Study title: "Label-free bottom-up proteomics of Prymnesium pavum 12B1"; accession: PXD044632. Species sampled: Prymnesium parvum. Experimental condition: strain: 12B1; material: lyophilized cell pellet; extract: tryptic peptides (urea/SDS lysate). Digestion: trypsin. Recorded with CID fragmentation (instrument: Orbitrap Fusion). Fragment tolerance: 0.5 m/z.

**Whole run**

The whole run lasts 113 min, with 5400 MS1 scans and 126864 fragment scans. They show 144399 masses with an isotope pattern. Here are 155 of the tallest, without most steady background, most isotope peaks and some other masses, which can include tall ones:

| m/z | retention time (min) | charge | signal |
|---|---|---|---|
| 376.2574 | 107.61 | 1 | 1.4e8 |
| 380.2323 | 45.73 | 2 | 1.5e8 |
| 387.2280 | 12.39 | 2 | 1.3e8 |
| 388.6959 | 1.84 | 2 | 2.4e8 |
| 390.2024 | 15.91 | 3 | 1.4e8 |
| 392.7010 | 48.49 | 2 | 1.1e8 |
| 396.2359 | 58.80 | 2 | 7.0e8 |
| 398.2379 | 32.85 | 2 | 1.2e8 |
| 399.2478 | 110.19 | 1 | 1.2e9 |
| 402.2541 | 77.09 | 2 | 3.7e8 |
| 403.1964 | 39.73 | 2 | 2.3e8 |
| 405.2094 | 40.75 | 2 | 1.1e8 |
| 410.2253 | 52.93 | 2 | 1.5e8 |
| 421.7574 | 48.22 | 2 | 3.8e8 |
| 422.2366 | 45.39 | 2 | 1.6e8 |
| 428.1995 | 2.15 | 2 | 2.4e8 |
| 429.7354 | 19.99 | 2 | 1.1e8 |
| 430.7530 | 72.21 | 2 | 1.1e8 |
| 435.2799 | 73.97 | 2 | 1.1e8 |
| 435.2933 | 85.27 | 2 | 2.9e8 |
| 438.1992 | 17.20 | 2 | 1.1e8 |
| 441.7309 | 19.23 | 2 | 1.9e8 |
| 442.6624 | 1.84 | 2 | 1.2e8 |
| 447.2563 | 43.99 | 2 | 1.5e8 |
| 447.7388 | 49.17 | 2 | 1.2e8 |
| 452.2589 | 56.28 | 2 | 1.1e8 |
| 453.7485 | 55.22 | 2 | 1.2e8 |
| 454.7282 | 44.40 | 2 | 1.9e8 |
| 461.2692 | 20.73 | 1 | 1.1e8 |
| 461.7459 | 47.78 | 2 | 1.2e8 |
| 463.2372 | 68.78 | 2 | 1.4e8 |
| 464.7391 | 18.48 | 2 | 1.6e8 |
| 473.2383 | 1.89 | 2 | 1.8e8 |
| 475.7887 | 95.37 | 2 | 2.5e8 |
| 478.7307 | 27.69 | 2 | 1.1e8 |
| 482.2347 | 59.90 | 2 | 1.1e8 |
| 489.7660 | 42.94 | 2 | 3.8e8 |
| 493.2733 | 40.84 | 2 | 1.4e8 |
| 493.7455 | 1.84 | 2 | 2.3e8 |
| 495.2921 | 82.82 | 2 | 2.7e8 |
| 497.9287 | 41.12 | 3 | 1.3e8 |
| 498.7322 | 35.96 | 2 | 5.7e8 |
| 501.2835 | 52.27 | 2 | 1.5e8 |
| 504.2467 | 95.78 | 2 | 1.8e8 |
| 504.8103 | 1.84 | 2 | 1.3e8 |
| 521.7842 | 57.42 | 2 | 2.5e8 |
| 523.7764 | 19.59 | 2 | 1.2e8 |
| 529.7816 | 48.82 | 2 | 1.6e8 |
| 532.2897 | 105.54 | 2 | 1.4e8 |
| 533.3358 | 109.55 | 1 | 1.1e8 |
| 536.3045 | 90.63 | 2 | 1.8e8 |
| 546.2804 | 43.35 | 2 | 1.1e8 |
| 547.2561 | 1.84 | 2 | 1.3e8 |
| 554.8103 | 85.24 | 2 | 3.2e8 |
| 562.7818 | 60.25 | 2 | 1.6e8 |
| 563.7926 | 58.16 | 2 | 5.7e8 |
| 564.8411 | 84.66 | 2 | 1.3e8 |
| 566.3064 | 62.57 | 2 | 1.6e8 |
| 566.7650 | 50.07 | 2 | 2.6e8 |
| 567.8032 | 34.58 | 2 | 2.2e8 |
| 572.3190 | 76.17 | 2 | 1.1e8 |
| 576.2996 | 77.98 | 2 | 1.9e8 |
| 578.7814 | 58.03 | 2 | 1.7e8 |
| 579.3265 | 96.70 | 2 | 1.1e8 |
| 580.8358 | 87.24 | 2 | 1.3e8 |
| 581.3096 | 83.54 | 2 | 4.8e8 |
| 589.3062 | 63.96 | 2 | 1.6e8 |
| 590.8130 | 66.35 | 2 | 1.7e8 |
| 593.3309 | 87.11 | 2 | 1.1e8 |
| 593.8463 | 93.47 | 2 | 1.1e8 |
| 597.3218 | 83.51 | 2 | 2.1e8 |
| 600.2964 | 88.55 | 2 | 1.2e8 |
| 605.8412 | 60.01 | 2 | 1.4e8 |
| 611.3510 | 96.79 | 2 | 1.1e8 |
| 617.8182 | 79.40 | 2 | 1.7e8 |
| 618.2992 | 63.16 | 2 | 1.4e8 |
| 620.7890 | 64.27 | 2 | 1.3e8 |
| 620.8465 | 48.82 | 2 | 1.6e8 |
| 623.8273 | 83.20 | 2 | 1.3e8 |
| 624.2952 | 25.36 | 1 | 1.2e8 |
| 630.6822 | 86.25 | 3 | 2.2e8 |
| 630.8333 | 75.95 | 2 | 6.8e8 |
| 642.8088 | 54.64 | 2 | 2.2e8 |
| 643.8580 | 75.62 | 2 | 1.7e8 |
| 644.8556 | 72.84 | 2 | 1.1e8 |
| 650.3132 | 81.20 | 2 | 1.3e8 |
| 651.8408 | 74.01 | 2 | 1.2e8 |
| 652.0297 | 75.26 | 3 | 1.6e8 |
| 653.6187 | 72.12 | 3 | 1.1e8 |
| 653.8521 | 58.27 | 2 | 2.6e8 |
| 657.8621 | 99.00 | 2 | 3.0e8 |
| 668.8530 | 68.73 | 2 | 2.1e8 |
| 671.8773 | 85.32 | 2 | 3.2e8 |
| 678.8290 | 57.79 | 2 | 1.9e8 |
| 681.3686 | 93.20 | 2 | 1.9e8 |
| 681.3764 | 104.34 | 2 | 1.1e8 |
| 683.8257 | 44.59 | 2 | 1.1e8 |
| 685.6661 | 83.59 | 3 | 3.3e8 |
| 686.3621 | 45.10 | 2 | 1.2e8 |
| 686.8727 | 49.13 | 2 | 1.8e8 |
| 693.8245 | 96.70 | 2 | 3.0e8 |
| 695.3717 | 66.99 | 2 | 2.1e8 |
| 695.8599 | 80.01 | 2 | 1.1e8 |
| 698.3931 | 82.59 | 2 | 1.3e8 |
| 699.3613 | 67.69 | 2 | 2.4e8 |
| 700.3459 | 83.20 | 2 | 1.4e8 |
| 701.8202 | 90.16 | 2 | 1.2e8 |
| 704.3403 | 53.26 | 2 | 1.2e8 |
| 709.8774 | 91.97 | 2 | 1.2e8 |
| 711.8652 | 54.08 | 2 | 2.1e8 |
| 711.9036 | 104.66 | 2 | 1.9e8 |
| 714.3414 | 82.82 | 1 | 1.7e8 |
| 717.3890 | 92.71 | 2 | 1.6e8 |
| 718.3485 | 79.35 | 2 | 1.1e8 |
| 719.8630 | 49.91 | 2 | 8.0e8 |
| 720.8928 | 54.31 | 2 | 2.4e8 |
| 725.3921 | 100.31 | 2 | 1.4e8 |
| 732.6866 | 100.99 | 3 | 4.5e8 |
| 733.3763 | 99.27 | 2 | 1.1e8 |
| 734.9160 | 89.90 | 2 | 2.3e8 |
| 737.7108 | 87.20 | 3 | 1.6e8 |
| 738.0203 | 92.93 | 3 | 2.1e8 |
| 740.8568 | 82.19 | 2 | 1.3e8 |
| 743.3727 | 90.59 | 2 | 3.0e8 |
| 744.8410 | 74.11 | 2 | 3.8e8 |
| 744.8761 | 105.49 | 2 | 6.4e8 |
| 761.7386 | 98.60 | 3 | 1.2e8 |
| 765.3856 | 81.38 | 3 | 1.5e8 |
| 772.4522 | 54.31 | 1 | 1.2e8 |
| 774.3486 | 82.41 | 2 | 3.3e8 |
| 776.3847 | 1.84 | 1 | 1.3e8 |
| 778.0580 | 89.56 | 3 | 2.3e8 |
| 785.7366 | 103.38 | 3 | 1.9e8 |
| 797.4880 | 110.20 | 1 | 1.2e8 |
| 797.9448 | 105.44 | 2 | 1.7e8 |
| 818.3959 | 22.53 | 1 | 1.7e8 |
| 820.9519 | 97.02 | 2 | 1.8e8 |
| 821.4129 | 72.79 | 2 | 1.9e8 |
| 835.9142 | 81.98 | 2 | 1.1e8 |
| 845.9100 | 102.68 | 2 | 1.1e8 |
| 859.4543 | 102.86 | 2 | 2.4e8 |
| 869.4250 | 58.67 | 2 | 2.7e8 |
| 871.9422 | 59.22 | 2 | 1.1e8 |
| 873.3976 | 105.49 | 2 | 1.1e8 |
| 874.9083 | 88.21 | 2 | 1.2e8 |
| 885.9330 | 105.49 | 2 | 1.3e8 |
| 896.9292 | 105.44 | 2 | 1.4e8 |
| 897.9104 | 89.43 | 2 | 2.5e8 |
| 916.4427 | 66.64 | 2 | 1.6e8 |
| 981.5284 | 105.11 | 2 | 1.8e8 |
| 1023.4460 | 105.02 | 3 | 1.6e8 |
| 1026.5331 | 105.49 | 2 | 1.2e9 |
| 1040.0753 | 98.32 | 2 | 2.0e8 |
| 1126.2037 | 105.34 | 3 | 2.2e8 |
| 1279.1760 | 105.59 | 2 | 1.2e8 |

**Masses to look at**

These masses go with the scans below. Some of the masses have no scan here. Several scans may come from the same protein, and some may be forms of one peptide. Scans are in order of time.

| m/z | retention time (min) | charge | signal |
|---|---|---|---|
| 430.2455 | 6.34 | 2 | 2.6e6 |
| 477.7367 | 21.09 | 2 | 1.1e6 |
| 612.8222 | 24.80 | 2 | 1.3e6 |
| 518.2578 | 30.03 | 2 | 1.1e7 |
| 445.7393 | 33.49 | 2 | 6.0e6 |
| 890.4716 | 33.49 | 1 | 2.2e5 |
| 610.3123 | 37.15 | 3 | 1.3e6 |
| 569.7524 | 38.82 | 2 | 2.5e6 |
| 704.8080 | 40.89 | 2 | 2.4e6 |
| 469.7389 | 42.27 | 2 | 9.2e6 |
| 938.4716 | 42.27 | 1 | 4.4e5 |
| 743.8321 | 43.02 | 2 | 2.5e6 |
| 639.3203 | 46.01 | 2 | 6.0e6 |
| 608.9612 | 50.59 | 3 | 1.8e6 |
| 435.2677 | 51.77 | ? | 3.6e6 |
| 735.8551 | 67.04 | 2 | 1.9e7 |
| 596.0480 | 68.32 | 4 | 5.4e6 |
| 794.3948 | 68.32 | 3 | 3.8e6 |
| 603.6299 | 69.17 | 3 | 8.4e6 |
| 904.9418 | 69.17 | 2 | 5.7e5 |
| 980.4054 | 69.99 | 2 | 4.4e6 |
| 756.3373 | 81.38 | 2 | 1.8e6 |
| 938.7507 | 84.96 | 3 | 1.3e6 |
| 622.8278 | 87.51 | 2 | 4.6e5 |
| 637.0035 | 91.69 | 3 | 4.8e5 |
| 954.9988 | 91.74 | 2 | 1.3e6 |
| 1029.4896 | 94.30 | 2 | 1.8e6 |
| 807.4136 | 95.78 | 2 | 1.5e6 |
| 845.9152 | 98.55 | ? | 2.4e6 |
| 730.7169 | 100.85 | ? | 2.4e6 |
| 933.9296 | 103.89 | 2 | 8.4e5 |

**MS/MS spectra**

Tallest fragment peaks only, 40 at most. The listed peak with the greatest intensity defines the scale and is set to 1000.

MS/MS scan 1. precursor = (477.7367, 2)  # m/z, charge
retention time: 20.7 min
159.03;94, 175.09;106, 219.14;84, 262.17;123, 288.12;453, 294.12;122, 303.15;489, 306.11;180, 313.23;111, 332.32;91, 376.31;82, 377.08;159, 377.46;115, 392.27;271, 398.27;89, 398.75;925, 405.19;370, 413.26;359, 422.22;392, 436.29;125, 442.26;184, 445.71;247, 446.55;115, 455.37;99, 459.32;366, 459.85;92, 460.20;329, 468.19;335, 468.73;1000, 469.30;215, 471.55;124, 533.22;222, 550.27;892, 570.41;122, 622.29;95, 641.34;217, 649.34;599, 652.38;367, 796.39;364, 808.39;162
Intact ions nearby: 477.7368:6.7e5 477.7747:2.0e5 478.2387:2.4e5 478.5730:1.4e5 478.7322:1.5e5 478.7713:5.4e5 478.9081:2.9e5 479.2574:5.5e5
Fragment annotation:
468.73  parent-H2O^2
398.75  y6^2
550.27  y4
649.34  y5
288.12  b3-H2O
422.22  y3
405.19  b4
796.39  y6
533.22  b5
442.26  y7^2
306.11  b3
808.39  b7
294.12  y2
159.03  b2
Sequences that fit:
1. ASFVQQM(ox)K (near certain)

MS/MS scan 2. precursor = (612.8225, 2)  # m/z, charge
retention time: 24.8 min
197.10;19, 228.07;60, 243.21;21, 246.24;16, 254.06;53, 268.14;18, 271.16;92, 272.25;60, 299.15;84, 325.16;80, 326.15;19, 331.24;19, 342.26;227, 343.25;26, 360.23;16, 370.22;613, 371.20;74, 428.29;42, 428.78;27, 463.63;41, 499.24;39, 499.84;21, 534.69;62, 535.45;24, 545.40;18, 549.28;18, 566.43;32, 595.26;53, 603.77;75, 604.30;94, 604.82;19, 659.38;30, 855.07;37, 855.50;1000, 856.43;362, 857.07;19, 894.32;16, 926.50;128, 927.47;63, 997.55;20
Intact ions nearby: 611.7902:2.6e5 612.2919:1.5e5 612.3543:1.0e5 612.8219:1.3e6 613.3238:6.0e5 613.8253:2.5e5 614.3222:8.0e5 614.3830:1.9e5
Fragment annotation:
855.50  y8
370.22  b5
856.43  y8+i
342.26  a5
926.50  y9
271.16  a4
299.15  b4
603.77  parent-H2O^2
371.20  b5+i
927.47  y9+i
428.29  y8^2
499.24  y10^2
566.43  b7
659.38  y6
997.55  y10
246.24  y2
360.23  y3
Sequences that fit:
1. GVAAAPVNNANAR (near certain)

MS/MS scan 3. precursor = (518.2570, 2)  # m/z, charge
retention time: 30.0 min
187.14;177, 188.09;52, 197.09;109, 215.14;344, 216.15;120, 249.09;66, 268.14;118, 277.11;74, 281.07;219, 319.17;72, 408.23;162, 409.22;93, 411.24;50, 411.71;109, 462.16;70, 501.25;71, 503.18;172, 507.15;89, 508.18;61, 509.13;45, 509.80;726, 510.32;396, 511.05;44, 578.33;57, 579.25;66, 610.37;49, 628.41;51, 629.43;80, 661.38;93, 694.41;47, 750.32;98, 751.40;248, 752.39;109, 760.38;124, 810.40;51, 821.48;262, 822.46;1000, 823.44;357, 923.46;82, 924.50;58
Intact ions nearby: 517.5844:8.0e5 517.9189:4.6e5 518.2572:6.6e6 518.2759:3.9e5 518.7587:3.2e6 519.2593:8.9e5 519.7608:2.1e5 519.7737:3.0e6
Fragment annotation:
215.14  b2
821.48  y8
187.14  a2
408.23  y3
268.14  b3-H2O
197.09  b2-H2O
750.32  y7
507.15  y4
501.25  a6
578.33  y5
628.41  b7
411.24  y8^2
610.37  b7-H2O
Sequences that fit:
1. LTAGDAVTC(cam)K (near certain)

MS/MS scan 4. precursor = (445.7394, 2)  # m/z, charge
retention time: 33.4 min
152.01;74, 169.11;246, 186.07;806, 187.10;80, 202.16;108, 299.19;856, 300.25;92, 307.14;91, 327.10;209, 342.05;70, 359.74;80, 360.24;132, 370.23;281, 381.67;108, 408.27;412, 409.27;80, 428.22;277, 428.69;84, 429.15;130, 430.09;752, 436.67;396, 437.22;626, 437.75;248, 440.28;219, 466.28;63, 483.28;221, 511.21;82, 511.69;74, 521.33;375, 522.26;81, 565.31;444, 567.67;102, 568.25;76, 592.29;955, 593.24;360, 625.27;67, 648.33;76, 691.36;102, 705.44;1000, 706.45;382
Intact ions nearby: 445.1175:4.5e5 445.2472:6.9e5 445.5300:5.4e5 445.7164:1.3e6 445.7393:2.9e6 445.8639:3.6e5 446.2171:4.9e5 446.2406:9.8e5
Fragment annotation:
705.44  y6
592.29  y5
299.19  b3
186.07  b2
437.22  parent-H2O^2
408.27  y3
706.45  y6+i
521.33  y4
593.24  y5+i
370.23  b4
169.11  b2-NH3
483.28  b5
307.14  y2
522.26  y4+i
409.27  y3+i
466.28  b5-NH3
Sequences that fit:
1. GQLALTC(cam)K (near certain)

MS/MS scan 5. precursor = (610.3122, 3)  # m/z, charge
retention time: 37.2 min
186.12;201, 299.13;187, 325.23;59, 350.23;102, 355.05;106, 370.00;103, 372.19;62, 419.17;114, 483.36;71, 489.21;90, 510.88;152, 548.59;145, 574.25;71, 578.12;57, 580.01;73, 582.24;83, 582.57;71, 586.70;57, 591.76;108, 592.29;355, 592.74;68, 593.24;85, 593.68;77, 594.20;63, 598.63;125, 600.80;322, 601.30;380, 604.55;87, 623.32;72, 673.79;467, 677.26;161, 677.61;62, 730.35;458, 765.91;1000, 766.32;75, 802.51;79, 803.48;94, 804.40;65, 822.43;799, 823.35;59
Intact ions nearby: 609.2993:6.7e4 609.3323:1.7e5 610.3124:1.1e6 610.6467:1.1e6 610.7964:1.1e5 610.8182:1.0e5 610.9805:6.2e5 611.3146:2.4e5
Compared with scan 4, the neutral mass is about 938.45 Da heavier. Shared peaks include that scan's b2, b3, b4 and b5.
Fragment annotation:
765.91  y13^2
822.43  y14^2
673.79  y11^2
730.35  y12^2
601.30  b11^2
592.29  b11-H2O^2
186.12  b2
299.13  b3
370.00  b4
350.23  y6^2
604.55  parent-H2O^3
623.32  y10^2
483.36  b5
Sequences that fit:
1. GQLALTC(cam)KEEAAERPR (very likely)

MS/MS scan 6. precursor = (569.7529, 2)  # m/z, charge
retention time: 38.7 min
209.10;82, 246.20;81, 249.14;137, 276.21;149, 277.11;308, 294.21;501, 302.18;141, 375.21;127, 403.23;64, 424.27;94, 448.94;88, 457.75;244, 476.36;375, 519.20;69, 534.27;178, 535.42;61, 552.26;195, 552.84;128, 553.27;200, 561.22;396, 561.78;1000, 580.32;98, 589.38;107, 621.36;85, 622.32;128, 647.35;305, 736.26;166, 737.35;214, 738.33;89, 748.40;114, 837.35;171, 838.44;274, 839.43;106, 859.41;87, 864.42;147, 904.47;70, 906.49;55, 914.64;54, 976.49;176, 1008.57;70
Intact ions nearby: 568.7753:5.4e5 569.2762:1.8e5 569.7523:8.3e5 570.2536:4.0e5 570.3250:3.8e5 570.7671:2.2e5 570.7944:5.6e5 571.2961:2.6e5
Fragment annotation:
561.22  parent-H2O^2
534.27  y4
837.35  y7
736.26  y6
302.18  b3
375.21  a4
621.36  y5
403.23  b4
535.42  y4+i
Sequences that fit:
1. MGLTDSETER (very likely)

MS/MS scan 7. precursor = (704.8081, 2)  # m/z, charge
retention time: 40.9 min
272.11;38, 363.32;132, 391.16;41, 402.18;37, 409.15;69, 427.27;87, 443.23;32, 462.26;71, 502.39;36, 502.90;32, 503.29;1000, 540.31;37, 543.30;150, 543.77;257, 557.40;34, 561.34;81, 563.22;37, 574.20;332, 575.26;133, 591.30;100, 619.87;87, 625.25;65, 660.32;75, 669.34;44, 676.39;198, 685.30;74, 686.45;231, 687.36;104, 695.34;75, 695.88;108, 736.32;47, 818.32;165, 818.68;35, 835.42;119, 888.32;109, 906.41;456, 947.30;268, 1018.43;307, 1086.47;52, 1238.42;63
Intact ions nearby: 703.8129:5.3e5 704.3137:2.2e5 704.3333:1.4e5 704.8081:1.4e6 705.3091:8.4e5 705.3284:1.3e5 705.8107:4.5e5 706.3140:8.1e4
Fragment annotation:
503.29  y4
906.41  b9
574.20  y5
1018.43  y9
947.30  y8
818.32  y7
575.26  y5+i
363.32  a4
835.42  b8
888.32  b9-H2O
695.88  parent-H2O^2
591.30  b6
619.87  y11^2
660.32  y12-H2O^2
685.30  y6-H2O
462.26  b5
1238.42  y11
669.34  y12^2
391.16  b4
563.22  a6
557.40  y5-NH3
Sequences that fit:
1. AVGYAEDEAPAC(cam)R (near certain)

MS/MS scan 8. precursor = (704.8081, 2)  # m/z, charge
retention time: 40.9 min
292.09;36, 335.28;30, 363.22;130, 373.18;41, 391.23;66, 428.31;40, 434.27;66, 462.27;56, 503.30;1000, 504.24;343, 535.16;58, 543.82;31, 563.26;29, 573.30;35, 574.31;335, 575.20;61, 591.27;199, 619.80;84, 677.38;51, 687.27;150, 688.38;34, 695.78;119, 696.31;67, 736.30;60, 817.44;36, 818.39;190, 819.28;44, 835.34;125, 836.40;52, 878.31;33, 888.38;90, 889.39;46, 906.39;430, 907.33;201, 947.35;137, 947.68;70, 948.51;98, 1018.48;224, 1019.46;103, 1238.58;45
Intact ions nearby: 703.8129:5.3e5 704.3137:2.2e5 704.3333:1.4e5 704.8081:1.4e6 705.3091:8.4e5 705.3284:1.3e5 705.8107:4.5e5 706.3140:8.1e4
Same precursor as scan 7 and at about the same time. Shared peaks include that scan's b9, y4, y5, y7, y8, y9, y11 and y11^2.
Fragment annotation:
503.30  y4
906.39  b9
504.24  y4+i
574.31  y5
1018.48  y9
907.33  b9+i
591.27  b6
818.39  y7
947.35  y8
363.22  a4
835.34  b8
695.78  parent-H2O^2
1019.46  y9+i
888.38  b9-H2O
619.80  y11^2
434.27  a5
391.23  b4
575.20  y5+i
462.27  b5
836.40  b8+i
889.39  b9-H2O+i
1238.58  y11
819.28  y7+i
373.18  b4-H2O
817.44  b8-H2O
573.30  b6-H2O
335.28  y2
563.26  a6
Sequences that fit:
1. AVGYAEDEAPAC(cam)R (near certain)

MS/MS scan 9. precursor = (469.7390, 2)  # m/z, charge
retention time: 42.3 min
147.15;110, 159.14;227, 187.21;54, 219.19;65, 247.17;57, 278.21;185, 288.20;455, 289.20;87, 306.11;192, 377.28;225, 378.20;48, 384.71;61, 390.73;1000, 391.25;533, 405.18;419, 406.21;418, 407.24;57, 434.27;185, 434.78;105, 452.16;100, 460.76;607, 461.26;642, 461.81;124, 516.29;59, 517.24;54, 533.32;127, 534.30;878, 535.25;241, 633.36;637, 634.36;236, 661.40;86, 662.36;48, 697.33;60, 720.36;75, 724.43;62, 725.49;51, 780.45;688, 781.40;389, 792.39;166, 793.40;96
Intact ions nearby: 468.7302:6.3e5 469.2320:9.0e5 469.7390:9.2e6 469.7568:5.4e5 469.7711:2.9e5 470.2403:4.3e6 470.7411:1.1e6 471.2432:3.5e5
Against scan 1, this peptide measures about 16.00 Da lighter. Recurring here: that scan's b2, b3, b4 and b5. Moved by the same mass, divided by the ion's charge: scan 1's b7 to 792.39, y4 to 534.30, y5 to 633.36, y6 to 780.45, y6^2 to 390.73.
Fragment annotation:
390.73  y6^2
534.30  y4
780.45  y6
633.36  y5
460.76  parent-H2O^2
288.20  b3-H2O
405.18  b4
781.40  y6+i
535.25  y4+i
634.36  y5+i
159.14  b2
377.28  a4
306.11  b3
278.21  y2 or a3
434.27  y7^2
792.39  b7
533.32  b5
147.15  y1
793.40  b7+i
661.40  b6
662.36  b6+i
Sequences that fit:
1. ASFVQQMK (near certain)

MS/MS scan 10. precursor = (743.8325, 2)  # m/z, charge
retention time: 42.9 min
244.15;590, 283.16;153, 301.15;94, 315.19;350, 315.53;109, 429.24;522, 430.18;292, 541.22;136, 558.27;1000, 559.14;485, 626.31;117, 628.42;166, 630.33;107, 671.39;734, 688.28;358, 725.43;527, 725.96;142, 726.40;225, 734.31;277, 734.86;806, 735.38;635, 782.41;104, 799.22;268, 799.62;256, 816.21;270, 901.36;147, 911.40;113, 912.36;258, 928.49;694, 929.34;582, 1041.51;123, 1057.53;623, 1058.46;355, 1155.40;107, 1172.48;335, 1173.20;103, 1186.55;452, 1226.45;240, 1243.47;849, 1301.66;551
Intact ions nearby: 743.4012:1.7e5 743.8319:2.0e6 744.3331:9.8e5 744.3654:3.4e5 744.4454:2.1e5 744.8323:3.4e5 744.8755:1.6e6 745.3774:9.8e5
Fragment annotation:
558.27  y5
1243.47  b11
734.86  parent-H2O^2
671.39  y6
928.49  y8
1057.53  y9
244.15  y2
1301.66  y11
429.24  y4
1186.55  y10
688.28  b6
315.19  y3
1172.48  b10
430.18  b4
816.21  b7
799.22  b7-NH3
912.36  b8-NH3
799.62  y7
1226.45  b11-NH3
283.16  b3-H2O
901.36  a8
541.22  b5-H2O or y5-NH3
911.40  b8-H2O or y8-NH3
1155.40  b10-NH3
782.41  y7-NH3
301.15  b3
Sequences that fit:
1. NADEEEQIENAPK (near certain)

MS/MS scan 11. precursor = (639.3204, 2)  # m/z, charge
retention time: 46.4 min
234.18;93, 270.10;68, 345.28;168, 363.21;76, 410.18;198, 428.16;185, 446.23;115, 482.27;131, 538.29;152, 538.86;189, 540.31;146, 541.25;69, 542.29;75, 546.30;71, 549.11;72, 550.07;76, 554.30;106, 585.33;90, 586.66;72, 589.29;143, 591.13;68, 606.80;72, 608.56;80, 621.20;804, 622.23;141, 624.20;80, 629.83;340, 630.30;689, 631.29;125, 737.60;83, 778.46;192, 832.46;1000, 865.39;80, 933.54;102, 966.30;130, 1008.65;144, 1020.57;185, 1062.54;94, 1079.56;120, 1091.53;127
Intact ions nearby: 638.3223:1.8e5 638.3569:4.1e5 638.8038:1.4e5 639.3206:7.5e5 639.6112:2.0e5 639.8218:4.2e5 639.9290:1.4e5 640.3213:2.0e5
Fragment annotation:
832.46  y7
630.30  parent-H2O^2
428.16  b5-H2O
1020.57  y9
345.28  b4
1091.53  y10
446.23  b5
933.54  y8
234.18  y2
363.21  y3
546.30  y10^2
Sequences that fit:
1. VSASTPC(cam)LVESK (near certain)

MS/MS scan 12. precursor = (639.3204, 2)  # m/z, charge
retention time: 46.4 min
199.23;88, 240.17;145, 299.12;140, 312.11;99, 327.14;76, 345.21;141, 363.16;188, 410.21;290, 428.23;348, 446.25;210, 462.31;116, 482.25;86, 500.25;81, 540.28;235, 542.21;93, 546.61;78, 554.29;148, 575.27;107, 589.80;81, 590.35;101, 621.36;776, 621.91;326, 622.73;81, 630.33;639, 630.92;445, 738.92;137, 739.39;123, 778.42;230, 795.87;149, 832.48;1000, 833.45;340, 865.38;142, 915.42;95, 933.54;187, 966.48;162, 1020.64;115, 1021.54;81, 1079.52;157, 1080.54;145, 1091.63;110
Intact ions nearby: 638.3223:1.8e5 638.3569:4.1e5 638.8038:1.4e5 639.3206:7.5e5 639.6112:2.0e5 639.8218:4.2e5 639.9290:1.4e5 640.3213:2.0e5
The same precursor as scan 11 and at about the same time. Recurring here: that scan's b4, b5, y3, y7, y8, y9, y10 and y10^2.
Fragment annotation:
832.48  y7
630.33  parent-H2O^2
428.23  b5-H2O
833.45  y7+i
446.25  b5
363.16  y3
933.54  y8
240.17  b3-H2O
345.21  b4
462.31  y4
1020.64  y9
1091.63  y10
575.27  y5
915.42  b9
1021.54  y9+i
589.80  y11^2
546.61  y10^2
327.14  b4-H2O
Sequences that fit:
1. VSASTPC(cam)LVESK (near certain)

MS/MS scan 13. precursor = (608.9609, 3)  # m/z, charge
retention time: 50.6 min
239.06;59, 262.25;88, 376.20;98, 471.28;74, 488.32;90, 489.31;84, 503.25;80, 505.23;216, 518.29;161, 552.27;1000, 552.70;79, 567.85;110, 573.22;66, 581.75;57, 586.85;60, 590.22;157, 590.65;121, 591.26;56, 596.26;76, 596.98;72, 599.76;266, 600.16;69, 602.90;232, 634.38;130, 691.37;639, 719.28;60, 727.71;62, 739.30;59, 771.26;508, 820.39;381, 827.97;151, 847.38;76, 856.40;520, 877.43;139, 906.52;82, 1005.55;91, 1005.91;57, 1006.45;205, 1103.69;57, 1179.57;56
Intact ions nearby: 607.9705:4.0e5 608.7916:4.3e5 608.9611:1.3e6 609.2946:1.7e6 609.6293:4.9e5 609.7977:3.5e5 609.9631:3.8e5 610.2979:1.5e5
Fragment annotation:
552.27  y14^3
691.37  y6
856.40  y15^2
771.26  y13^2
820.39  y7
505.23  y4
518.29  b5
590.22  y10^2
827.97  y14^2
634.38  y5
567.85  b10^2
376.20  y3
1005.55  b9
488.32  y4-NH3
262.25  y2
906.52  b8
503.25  b9^2
596.26  b11^2
1179.57  y10
Sequences that fit:
1. IGLSM(ox)KPYVEGEENSR (near certain)

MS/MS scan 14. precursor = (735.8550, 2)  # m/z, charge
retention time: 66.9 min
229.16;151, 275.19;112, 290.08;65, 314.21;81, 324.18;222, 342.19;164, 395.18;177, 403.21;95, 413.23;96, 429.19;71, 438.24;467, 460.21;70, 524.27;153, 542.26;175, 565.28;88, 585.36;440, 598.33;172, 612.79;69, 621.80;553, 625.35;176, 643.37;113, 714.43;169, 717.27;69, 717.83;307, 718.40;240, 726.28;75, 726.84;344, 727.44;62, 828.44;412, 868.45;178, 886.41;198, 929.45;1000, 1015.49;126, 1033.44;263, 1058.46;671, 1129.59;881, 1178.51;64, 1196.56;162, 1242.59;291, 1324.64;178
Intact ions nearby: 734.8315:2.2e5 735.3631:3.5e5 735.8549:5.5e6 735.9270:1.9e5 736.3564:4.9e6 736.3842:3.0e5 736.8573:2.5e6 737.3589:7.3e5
Fragment annotation:
929.45  y7
1129.59  y9
1058.46  y8
621.80  y10^2
438.24  y3
585.36  y4
828.44  y6
726.84  parent-H2O^2
1242.59  y10
1033.44  b9
324.18  b3-H2O
886.41  b8
1324.64  b11
868.45  b8-H2O
395.18  b4-H2O
625.35  b6-H2O
542.26  b5
714.43  y5
342.19  b3
1196.56  b10
524.27  b5-H2O
229.16  b2
1015.49  b9-H2O
643.37  b6
275.19  y2
413.23  b4
565.28  y9^2
314.21  a3
612.79  y10-H2O^2
1178.51  b10-H2O
Sequences that fit:
1. EVIAETNEFYQK (near certain)

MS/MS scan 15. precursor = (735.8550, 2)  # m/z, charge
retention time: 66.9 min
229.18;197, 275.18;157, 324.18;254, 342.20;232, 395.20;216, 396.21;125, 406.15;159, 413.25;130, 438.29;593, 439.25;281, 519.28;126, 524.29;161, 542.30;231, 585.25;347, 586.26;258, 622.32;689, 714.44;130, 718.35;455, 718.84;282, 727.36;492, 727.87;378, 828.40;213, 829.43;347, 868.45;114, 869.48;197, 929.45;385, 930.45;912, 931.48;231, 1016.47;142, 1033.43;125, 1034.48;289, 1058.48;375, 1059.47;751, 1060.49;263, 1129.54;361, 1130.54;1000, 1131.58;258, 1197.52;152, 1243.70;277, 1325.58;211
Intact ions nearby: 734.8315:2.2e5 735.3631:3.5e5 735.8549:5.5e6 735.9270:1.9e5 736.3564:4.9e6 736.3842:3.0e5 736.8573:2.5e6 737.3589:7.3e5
Same precursor as scan 14 and at about the same time. The peaks in common include that scan's y2, y3, y4, y5, y6, y7, y8 and y9.
Fragment annotation:
438.29  y3
929.45  y7
1058.48  y8
1129.54  y9
585.25  y4
324.18  b3-H2O
342.20  b3
542.30  b5
395.20  b4-H2O
828.40  y6
229.18  b2
869.48  b8-NH3
524.29  b5-H2O
275.18  y2
1016.47  b9-NH3
714.44  y5
413.25  b4
1033.43  b9
868.45  b8-H2O
Sequences that fit:
1. EVIAETNEFYQK (near certain)

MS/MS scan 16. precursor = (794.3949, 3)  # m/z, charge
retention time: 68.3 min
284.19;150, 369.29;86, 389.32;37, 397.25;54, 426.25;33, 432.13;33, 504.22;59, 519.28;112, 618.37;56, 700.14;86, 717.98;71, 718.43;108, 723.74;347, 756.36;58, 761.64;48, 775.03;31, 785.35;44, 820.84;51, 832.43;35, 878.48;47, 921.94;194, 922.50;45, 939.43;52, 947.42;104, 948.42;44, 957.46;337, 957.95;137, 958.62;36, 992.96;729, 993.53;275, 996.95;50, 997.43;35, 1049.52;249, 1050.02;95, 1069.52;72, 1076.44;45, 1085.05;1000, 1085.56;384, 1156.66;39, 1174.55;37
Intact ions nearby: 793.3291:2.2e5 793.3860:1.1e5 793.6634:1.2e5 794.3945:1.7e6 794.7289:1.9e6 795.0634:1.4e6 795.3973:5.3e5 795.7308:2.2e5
Fragment annotation:
1085.05  y20^2
992.96  y18^2
723.74  y20^3
957.46  y17^2
1049.52  y19^2
921.94  y16^2
284.19  b3
718.43  y6
947.42  y8
369.29  a4
700.14  y19^3
504.22  y4
756.36  y13^2
397.25  b4
939.43  b18^2
820.84  y14^2
996.95  b19^2
878.48  y15^2
389.32  y3
832.43  b16^2
775.03  b15^2
Sequences that fit:
1. VIAIAASDEHADKINDVDDIEK (near certain)

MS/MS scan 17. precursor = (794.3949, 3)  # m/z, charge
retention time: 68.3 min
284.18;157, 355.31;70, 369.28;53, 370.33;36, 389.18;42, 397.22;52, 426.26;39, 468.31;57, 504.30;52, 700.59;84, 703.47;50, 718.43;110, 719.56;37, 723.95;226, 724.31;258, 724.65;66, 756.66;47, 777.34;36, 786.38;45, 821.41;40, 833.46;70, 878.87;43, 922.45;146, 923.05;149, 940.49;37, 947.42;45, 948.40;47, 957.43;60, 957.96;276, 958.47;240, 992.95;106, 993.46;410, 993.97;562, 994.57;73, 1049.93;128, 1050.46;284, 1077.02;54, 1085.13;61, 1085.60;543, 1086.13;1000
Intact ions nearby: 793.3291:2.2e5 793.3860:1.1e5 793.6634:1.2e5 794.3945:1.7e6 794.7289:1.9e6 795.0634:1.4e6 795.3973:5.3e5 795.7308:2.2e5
Same precursor as scan 16 and at about the same time. Recurring here: scan 16's y6, y8, y13^2, y17^2, y18^2, y19^2, y20^2 and y20^3.
Fragment annotation:
993.46  y18^2
723.95  y20^3
284.18  b3
1049.93  y19^2
718.43  y6
833.46  y7
1085.13  y20^2
957.43  y17^2
468.31  b5
369.28  a4
397.22  b4
756.66  y13^2
947.42  y8
389.18  y3
719.56  y6+i
Sequences that fit:
1. VIAIAASDEHADKINDVDDIEK (very likely)

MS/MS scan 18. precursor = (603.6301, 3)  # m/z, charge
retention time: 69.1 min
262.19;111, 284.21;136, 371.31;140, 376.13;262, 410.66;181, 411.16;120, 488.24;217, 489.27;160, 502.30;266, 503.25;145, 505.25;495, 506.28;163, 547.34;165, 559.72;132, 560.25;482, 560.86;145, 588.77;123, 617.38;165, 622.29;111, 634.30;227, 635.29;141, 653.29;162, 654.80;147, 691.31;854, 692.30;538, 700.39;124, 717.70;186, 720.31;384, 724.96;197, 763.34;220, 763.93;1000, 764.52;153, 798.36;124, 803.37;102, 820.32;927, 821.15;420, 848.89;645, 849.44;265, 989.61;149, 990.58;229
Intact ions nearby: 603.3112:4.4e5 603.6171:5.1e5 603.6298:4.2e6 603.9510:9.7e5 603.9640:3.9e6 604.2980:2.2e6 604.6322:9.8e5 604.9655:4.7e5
Relative to scan 13, the neutral mass is about 15.99 Da lighter. The peaks in common include that scan's y2, y3, y4, y5, y6 and y7. Shifted by that mass, divided by the ion's charge: that scan's b5 to 502.30, b9 to 989.61, b10^2 to 559.72, y13^2 to 763.34, y15^2 to 848.89.
Fragment annotation:
820.32  y7
691.31  y6
848.89  y15^2
505.25  y4
821.15  y7+i
720.31  y12^2
502.30  b5
376.13  y3
634.30  y5
763.34  y13^2
488.24  y4-NH3
717.70  b13^2
410.66  y7^2
506.28  y4+i
653.29  b12^2
989.61  b9
654.80  y11^2
371.31  b4
284.21  b3
559.72  b10^2
588.77  b11^2
262.19  y2
803.37  y7-NH3
Sequences that fit:
1. IGLSMKPYVEGEENSR (near certain)

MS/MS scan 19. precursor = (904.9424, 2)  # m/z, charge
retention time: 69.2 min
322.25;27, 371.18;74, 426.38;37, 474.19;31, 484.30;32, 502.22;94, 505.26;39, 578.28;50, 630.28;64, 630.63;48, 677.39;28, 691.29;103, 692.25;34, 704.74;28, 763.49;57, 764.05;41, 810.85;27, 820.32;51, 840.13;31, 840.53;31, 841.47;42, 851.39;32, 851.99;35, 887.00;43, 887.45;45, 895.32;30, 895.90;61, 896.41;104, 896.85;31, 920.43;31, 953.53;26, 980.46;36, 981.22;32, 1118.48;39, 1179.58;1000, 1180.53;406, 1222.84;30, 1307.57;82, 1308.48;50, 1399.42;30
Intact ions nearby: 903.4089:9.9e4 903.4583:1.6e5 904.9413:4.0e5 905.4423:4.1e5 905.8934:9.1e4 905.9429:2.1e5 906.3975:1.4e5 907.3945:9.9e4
Same neutral mass as scan 18, at another charge and at about the same time. The peaks in common include scan 18's b4, b5, y4, y6, y7 and y13^2.
Fragment annotation:
1179.58  y10
1180.53  y10+i
691.29  y6
502.22  b5
1307.57  y11
371.18  b4
630.28  b6
895.90  parent-H2O^2
763.49  y13^2
820.32  y7
1308.48  y11+i
505.26  y4
1118.48  b10
692.25  y6+i
484.30  b5-H2O
474.19  a5
Sequences that fit:
1. IGLSMKPYVEGEENSR (very likely)

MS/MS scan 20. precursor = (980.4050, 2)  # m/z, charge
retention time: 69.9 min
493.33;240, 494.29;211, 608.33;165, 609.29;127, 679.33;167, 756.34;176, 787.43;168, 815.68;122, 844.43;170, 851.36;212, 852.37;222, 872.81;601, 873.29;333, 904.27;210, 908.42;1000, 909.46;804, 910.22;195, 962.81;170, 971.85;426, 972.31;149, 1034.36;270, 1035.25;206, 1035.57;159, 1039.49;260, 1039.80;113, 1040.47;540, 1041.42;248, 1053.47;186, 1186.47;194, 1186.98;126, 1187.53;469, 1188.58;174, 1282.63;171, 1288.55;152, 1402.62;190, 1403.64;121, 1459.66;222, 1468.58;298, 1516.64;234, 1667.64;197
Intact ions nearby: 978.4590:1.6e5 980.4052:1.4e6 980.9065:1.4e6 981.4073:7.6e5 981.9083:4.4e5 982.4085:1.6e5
Fragment annotation:
908.42  y9
872.81  y20^2
1034.36  b13-H2O
1039.49  y10
493.33  y4
851.36  y8
1035.25  b13-H2O+i
1186.47  y11
756.34  b11-H2O
679.33  y6
608.33  y5
815.68  y18^2
Sequences that fit:
1. SEGGGGGGGGTFMGGDADAQFK (very likely)

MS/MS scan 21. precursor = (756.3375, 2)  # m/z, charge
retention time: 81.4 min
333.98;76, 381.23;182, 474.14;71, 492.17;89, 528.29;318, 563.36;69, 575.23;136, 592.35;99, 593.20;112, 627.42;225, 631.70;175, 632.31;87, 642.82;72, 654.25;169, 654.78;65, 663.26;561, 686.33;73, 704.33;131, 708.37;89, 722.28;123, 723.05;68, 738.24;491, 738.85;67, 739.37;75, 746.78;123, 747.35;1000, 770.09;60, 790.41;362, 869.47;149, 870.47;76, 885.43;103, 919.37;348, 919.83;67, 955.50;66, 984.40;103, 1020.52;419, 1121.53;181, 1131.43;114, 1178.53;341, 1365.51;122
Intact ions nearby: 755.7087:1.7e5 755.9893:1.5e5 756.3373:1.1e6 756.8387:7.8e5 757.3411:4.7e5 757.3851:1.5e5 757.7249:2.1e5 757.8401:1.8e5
Fragment annotation:
747.35  parent-H2O^2
663.26  y11^2
1020.52  y8
790.41  y6
919.37  y7
1178.53  y10
528.29  y4
627.42  y5
381.23  y3
1121.53  y9
654.25  y11-H2O^2
575.23  b6-H2O
704.33  b7-H2O
722.28  b7
1365.51  b12
1131.43  b10
593.20  b6
885.43  b8
984.40  b9
492.17  b5
474.14  b5-H2O
Sequences that fit:
1. GEFGTTEYVM(ox)SFK (near certain)

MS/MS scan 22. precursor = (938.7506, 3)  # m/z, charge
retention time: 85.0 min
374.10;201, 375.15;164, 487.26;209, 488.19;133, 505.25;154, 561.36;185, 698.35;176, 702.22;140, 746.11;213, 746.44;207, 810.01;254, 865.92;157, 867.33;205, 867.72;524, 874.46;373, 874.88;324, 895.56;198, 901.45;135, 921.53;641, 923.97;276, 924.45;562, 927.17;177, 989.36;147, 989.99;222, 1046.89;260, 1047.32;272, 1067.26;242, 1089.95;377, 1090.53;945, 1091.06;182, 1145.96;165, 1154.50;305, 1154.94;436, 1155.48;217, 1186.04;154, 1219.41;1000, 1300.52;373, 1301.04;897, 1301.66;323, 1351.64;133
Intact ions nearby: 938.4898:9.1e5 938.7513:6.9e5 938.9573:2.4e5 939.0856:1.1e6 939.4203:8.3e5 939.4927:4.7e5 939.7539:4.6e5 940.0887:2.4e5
Fragment annotation:
1219.41  y22^2
1301.04  y23^2
867.72  y23^3
1154.94  y21^2
1089.95  y20^2
874.46  y16^2
923.97  y17^2
1046.89  y19^2
810.01  y15^2
1067.26  b9
746.11  y14^2
487.26  y4-NH3
561.36  y5
927.17  b17-H2O^2
698.35  y6
989.36  y18^2
702.22  y13^2
901.45  y24^3
Sequences that fit:
1. ITYEESNMVEQSGTDEGFVHGTLDR (near certain)

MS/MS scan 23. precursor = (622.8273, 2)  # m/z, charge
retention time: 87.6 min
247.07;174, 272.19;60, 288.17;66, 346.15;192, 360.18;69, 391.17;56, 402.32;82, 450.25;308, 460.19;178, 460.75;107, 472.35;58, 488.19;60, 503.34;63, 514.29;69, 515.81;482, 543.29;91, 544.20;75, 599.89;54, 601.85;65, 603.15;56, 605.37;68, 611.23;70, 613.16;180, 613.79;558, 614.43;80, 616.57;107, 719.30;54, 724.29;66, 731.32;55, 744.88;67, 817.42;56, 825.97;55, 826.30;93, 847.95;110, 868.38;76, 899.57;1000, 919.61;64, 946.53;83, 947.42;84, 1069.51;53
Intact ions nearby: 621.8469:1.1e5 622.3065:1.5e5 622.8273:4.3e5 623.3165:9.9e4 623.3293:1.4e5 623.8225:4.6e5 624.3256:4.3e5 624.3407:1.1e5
Fragment annotation:
899.57  y9
613.79  parent-H2O^2
515.81  y10^2
450.25  y9^2
346.15  b3
616.57  y6
402.32  y4
611.23  b6-H2O
514.29  b5
724.29  b7-H2O
503.34  y5
731.32  y7
Sequences that fit:
1. VDMPADLTAAIK (near certain)

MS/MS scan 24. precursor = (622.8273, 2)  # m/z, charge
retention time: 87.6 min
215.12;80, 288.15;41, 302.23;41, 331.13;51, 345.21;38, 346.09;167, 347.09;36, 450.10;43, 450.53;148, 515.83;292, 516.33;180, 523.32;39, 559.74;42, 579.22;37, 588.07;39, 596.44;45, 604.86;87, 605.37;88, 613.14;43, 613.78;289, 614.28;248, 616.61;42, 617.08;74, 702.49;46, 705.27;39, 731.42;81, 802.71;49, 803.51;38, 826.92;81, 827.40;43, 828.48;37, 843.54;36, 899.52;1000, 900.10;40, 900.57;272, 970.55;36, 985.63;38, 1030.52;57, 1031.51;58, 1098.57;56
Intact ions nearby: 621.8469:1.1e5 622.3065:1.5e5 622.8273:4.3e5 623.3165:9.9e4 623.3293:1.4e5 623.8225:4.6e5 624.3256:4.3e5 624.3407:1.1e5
Same precursor as scan 23 and at about the same time. Recurring here: scan 23's b3, y7, y9, y9^2 and y10^2.
Fragment annotation:
899.52  y9
515.83  y10^2
613.78  parent-H2O^2
346.09  b3
450.53  y9^2
731.42  y7
215.12  b2
1030.52  y10
1098.57  b11
331.13  y3
Sequences that fit:
1. VDMPADLTAAIK (near certain)

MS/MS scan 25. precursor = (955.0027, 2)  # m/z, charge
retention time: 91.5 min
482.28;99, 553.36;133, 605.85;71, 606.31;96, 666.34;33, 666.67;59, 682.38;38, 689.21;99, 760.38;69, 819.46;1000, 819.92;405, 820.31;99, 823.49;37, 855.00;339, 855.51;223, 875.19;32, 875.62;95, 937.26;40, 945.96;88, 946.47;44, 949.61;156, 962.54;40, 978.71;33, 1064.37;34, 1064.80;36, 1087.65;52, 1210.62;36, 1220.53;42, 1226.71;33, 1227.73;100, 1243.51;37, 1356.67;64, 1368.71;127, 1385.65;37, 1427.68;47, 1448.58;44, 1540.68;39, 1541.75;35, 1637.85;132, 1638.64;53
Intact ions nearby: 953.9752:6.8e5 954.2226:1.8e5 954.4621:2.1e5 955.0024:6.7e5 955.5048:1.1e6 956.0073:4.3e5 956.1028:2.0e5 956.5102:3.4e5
Fragment annotation:
819.46  y15^2
855.00  y16^2
949.61  y9
553.36  y5
1637.85  y15 or b16
1227.73  y11
482.28  y4
945.96  parent-H2O^2
1356.67  b13
1427.68  b14
1540.68  y14
682.38  b7
1243.51  b12
1210.62  y11-NH3
1541.75  y14+i
666.34  y6
Sequences that fit:
1. TVAPPESYDPSVLAPIPR (near certain)

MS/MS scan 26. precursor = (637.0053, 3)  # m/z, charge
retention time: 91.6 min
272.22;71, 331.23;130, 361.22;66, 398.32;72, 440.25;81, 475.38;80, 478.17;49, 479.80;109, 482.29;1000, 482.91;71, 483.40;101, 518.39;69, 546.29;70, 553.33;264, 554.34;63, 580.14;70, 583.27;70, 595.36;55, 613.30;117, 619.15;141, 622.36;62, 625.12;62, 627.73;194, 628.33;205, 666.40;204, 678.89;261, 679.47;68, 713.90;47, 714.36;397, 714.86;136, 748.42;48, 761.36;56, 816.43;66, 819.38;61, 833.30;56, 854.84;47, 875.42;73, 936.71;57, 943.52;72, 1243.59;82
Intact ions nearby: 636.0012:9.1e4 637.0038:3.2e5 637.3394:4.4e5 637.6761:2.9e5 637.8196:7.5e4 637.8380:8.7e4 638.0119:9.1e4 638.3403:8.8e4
The same neutral mass as scan 25, at another charge and at about the same time. The peaks in common include scan 25's b12, y4, y5, y6 and y16^2.
Fragment annotation:
482.29  y4
714.36  b14^2
553.33  y5
678.89  b13^2
666.40  y6
613.30  b12-H2O^2
1243.59  b12
475.38  y9^2
554.34  y5+i
622.36  b12^2
595.36  b6
748.42  y7-NH3
854.84  y16^2
Sequences that fit:
1. TVAPPESYDPSVLAPIPR (very likely)

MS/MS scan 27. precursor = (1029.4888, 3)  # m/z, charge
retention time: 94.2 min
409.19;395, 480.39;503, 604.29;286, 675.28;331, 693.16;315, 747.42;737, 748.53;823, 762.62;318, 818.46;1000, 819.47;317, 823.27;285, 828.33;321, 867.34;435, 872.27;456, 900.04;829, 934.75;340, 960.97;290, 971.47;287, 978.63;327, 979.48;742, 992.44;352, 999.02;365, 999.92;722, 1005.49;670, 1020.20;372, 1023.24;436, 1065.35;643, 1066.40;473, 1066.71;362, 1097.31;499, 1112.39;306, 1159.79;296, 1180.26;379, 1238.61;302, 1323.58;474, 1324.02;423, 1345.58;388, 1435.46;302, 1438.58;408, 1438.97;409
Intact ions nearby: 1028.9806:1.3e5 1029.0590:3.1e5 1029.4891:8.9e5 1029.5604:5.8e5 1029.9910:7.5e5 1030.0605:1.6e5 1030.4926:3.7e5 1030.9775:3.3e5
Fragment annotation: none
Sequences that fit: not identified

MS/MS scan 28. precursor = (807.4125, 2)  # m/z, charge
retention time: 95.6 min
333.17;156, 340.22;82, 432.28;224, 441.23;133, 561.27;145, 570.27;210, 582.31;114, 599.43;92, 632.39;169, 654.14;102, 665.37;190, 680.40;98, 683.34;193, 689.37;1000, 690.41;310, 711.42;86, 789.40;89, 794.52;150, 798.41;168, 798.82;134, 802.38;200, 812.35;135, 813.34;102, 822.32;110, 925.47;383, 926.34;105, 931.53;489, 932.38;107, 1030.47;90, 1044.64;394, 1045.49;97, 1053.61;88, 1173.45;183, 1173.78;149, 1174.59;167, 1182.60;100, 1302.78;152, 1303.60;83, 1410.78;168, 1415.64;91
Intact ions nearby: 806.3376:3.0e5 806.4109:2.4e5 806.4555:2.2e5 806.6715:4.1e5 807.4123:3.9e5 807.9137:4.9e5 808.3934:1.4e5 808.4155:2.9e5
Fragment annotation:
689.37  y7
931.53  y9
1044.64  y10
925.47  b8
690.41  y7+i
432.28  y4
570.27  b5
802.38  y8
683.34  b6
665.37  b6-H2O
1173.45  y11
632.39  y6
798.41  parent-H2O^2
1410.78  b13
333.17  y3
1302.78  y12
561.27  y5
812.35  b7
441.23  b4
932.38  y9+i
926.34  b8+i
1182.60  b11
1045.49  y10+i
1415.64  y13
1053.61  b10
1303.60  y12+i
Sequences that fit:
1. TPLEELEIGAEVEGK (near certain)

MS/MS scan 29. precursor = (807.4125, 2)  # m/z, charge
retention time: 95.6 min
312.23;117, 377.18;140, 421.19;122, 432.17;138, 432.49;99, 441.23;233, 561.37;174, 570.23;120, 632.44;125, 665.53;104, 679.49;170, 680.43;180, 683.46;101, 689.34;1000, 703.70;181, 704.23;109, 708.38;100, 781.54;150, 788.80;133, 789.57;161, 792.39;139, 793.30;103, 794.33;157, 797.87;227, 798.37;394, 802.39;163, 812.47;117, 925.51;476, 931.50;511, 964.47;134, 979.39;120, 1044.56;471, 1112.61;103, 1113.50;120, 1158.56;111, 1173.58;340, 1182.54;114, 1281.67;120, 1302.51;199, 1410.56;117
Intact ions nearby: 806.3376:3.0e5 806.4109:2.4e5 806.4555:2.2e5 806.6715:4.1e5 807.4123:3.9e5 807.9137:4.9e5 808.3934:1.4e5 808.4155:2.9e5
Same precursor as scan 28 and at about the same time. Recurring here: scan 28's y5, y6, y7, y8, y9, y10, y11 and y12.
Fragment annotation:
689.34  y7
931.50  y9
925.51  b8
1044.56  y10
798.37  parent-H2O^2
1173.58  y11
441.23  b4
1302.51  y12
561.37  y5
802.39  y8
794.33  b7-H2O
432.17  y4
964.47  b9-H2O
632.44  y6
570.23  b5
1281.67  b12
812.47  b7
312.23  b3
1410.56  b13
1182.54  b11
683.46  b6
708.38  y13^2
Sequences that fit:
1. TPLEELEIGAEVEGK (near certain)

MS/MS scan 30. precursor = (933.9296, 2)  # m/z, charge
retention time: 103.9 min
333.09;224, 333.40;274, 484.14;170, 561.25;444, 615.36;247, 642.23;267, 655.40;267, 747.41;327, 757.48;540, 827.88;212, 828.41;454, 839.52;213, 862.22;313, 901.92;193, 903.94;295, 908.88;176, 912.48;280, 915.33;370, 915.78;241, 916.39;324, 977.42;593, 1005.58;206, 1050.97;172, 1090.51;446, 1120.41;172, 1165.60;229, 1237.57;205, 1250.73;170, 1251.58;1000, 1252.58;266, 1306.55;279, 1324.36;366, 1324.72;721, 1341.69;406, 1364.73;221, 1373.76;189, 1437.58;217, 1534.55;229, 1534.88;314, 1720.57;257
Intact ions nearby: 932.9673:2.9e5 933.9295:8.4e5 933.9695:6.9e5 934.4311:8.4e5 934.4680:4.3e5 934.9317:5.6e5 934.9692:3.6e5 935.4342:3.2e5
Fragment annotation:
1324.72  y11
977.42  y8
1090.51  y9
561.25  y4
747.41  y6
1534.88  b14
862.22  y7
1306.55  b12
333.40  y2
1720.57  b15
1437.58  y12
827.88  y14^2
1005.58  b9
1237.57  y10
1120.41  b10
Sequences that fit:
1. VLGC(cam)LSM(ox)IDDGELDWK (near certain)

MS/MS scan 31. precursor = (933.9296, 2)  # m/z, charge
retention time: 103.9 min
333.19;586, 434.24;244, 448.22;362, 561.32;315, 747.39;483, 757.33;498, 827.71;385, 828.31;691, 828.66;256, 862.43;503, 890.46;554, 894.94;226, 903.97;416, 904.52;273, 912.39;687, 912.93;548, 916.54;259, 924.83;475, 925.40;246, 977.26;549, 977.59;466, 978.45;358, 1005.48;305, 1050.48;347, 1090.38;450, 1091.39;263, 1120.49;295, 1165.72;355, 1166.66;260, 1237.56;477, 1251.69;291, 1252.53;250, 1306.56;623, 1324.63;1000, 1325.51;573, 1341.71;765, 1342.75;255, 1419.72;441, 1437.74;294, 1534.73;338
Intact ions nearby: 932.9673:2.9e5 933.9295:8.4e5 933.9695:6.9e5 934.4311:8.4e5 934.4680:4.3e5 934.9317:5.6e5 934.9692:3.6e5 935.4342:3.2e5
Same precursor as scan 30 and at about the same time. Recurring here: that scan's y4, y6, y7, y8, y9, y10, y11 and y12.
Fragment annotation:
1324.63  y11
1306.56  b12
333.19  y2
1325.51  y11+i
890.46  b8
977.26  y8
862.43  y7
747.39  y6
1237.56  y10
924.83  parent-H2O^2
1090.38  y9
1419.72  b13
448.22  y3
1534.73  b14
561.32  y4
1005.48  b9
1120.49  b10
1437.74  y12
1091.39  y9+i
Sequences that fit:
1. VLGC(cam)LSM(ox)IDDGELDWK (near certain)

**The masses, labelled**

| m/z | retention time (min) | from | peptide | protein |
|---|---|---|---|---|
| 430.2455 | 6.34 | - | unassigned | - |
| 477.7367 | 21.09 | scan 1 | ASFVQQM(ox)K | S1 motif domain-containing protein (A0AB34IUL3) |
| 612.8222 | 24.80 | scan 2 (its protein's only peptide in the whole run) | GVAAAPVNNANAR | Beta-hexosaminidase (A0AB34IVA8) (rests on one peptide) |
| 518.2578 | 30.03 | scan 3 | LTAGDAVTC(cam)K | S1 motif domain-containing protein (A0AB34IUL3) |
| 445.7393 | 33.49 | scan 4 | GQLALTC(cam)K | S1 motif domain-containing protein (A0AB34IUL3) |
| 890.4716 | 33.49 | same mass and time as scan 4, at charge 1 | GQLALTC(cam)K | S1 motif domain-containing protein (A0AB34IUL3) |
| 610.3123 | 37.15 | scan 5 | GQLALTC(cam)KEEAAERPR | S1 motif domain-containing protein (A0AB34IUL3) |
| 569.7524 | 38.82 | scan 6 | MGLTDSETER | Glycerophosphocholine acyltransferase 1 (A0AB34KAQ7) |
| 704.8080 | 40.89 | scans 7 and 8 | AVGYAEDEAPAC(cam)R | NADPH-dependent 7-cyano-7-deazaguanine reductase N-terminal domain-containing protein (A0AB34J910) |
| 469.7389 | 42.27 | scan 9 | ASFVQQMK | S1 motif domain-containing protein (A0AB34IUL3) |
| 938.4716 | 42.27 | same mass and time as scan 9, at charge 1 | ASFVQQMK | S1 motif domain-containing protein (A0AB34IUL3) |
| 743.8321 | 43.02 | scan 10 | NADEEEQIENAPK | Glycerophosphocholine acyltransferase 1 (A0AB34KAQ7) |
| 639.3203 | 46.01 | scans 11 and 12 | VSASTPC(cam)LVESK | NADPH-dependent 7-cyano-7-deazaguanine reductase N-terminal domain-containing protein (A0AB34J910) |
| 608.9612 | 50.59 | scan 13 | IGLSM(ox)KPYVEGEENSR | S1 motif domain-containing protein (A0AB34IUL3) |
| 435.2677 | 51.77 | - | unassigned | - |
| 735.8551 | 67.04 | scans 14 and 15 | EVIAETNEFYQK | inorganic diphosphatase (A0AB34IS95) |
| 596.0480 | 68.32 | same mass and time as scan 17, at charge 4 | VIAIAASDEHADKINDVDDIEK | inorganic diphosphatase (A0AB34IS95) |
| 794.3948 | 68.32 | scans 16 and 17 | VIAIAASDEHADKINDVDDIEK | inorganic diphosphatase (A0AB34IS95) |
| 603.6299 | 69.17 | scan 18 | IGLSMKPYVEGEENSR | S1 motif domain-containing protein (A0AB34IUL3) |
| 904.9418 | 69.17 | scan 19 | IGLSMKPYVEGEENSR | S1 motif domain-containing protein (A0AB34IUL3) |
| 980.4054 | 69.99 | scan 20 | SEGGGGGGGGTFMGGDADAQFK | S1 motif domain-containing protein (A0AB34IUL3) |
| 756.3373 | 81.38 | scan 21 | GEFGTTEYVM(ox)SFK | inorganic diphosphatase (A0AB34IS95) |
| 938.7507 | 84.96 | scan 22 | ITYEESNMVEQSGTDEGFVHGTLDR | Glycerophosphocholine acyltransferase 1 (A0AB34KAQ7) |
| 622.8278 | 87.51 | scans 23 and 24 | VDMPADLTAAIK | ADF-H domain-containing protein (A0AB34IEX3) |
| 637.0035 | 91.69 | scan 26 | TVAPPESYDPSVLAPIPR | NADPH-dependent 7-cyano-7-deazaguanine reductase N-terminal domain-containing protein (A0AB34J910) |
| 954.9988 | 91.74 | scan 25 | TVAPPESYDPSVLAPIPR | NADPH-dependent 7-cyano-7-deazaguanine reductase N-terminal domain-containing protein (A0AB34J910) |
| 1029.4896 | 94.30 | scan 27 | unassigned | - |
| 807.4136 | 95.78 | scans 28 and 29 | TPLEELEIGAEVEGK | S1 motif domain-containing protein (A0AB34IUL3) |
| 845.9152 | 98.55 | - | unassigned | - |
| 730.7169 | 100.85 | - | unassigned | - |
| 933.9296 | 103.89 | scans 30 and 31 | VLGC(cam)LSM(ox)IDDGELDWK | inorganic diphosphatase (A0AB34IS95) |

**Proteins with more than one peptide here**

- Scans 1, 3, 4, 5, 9, 13, 18, 19, 20, 28 and 29: 7 peptides of S1 motif domain-containing protein (AB1Y20_008465, A0AB34IUL3). These scans cover residues 81-95, 133-142, 151-166, 245-260, 267-288 and 316-323 of its 334 residues.
- Scans 6, 10 and 22: 3 peptides of Glycerophosphocholine acyltransferase 1 (AB1Y20_001003, A0AB34KAQ7). These scans cover residues 139-173 and 265-277 of its 320 residues.
- Scans 7, 8, 11, 12, 25 and 26: 3 peptides of NADPH-dependent 7-cyano-7-deazaguanine reductase N-terminal domain-containing protein (AB1Y20_001889, A0AB34J910). These scans cover residues 16-33, 78-89 and 264-276 of its 280 residues.
- Scans 14, 15, 16, 17, 21, 30 and 31: 4 peptides of inorganic diphosphatase (AB1Y20_007923, A0AB34IS95). These scans cover residues 45-57, 171-208 and 249-260 of its 276 residues.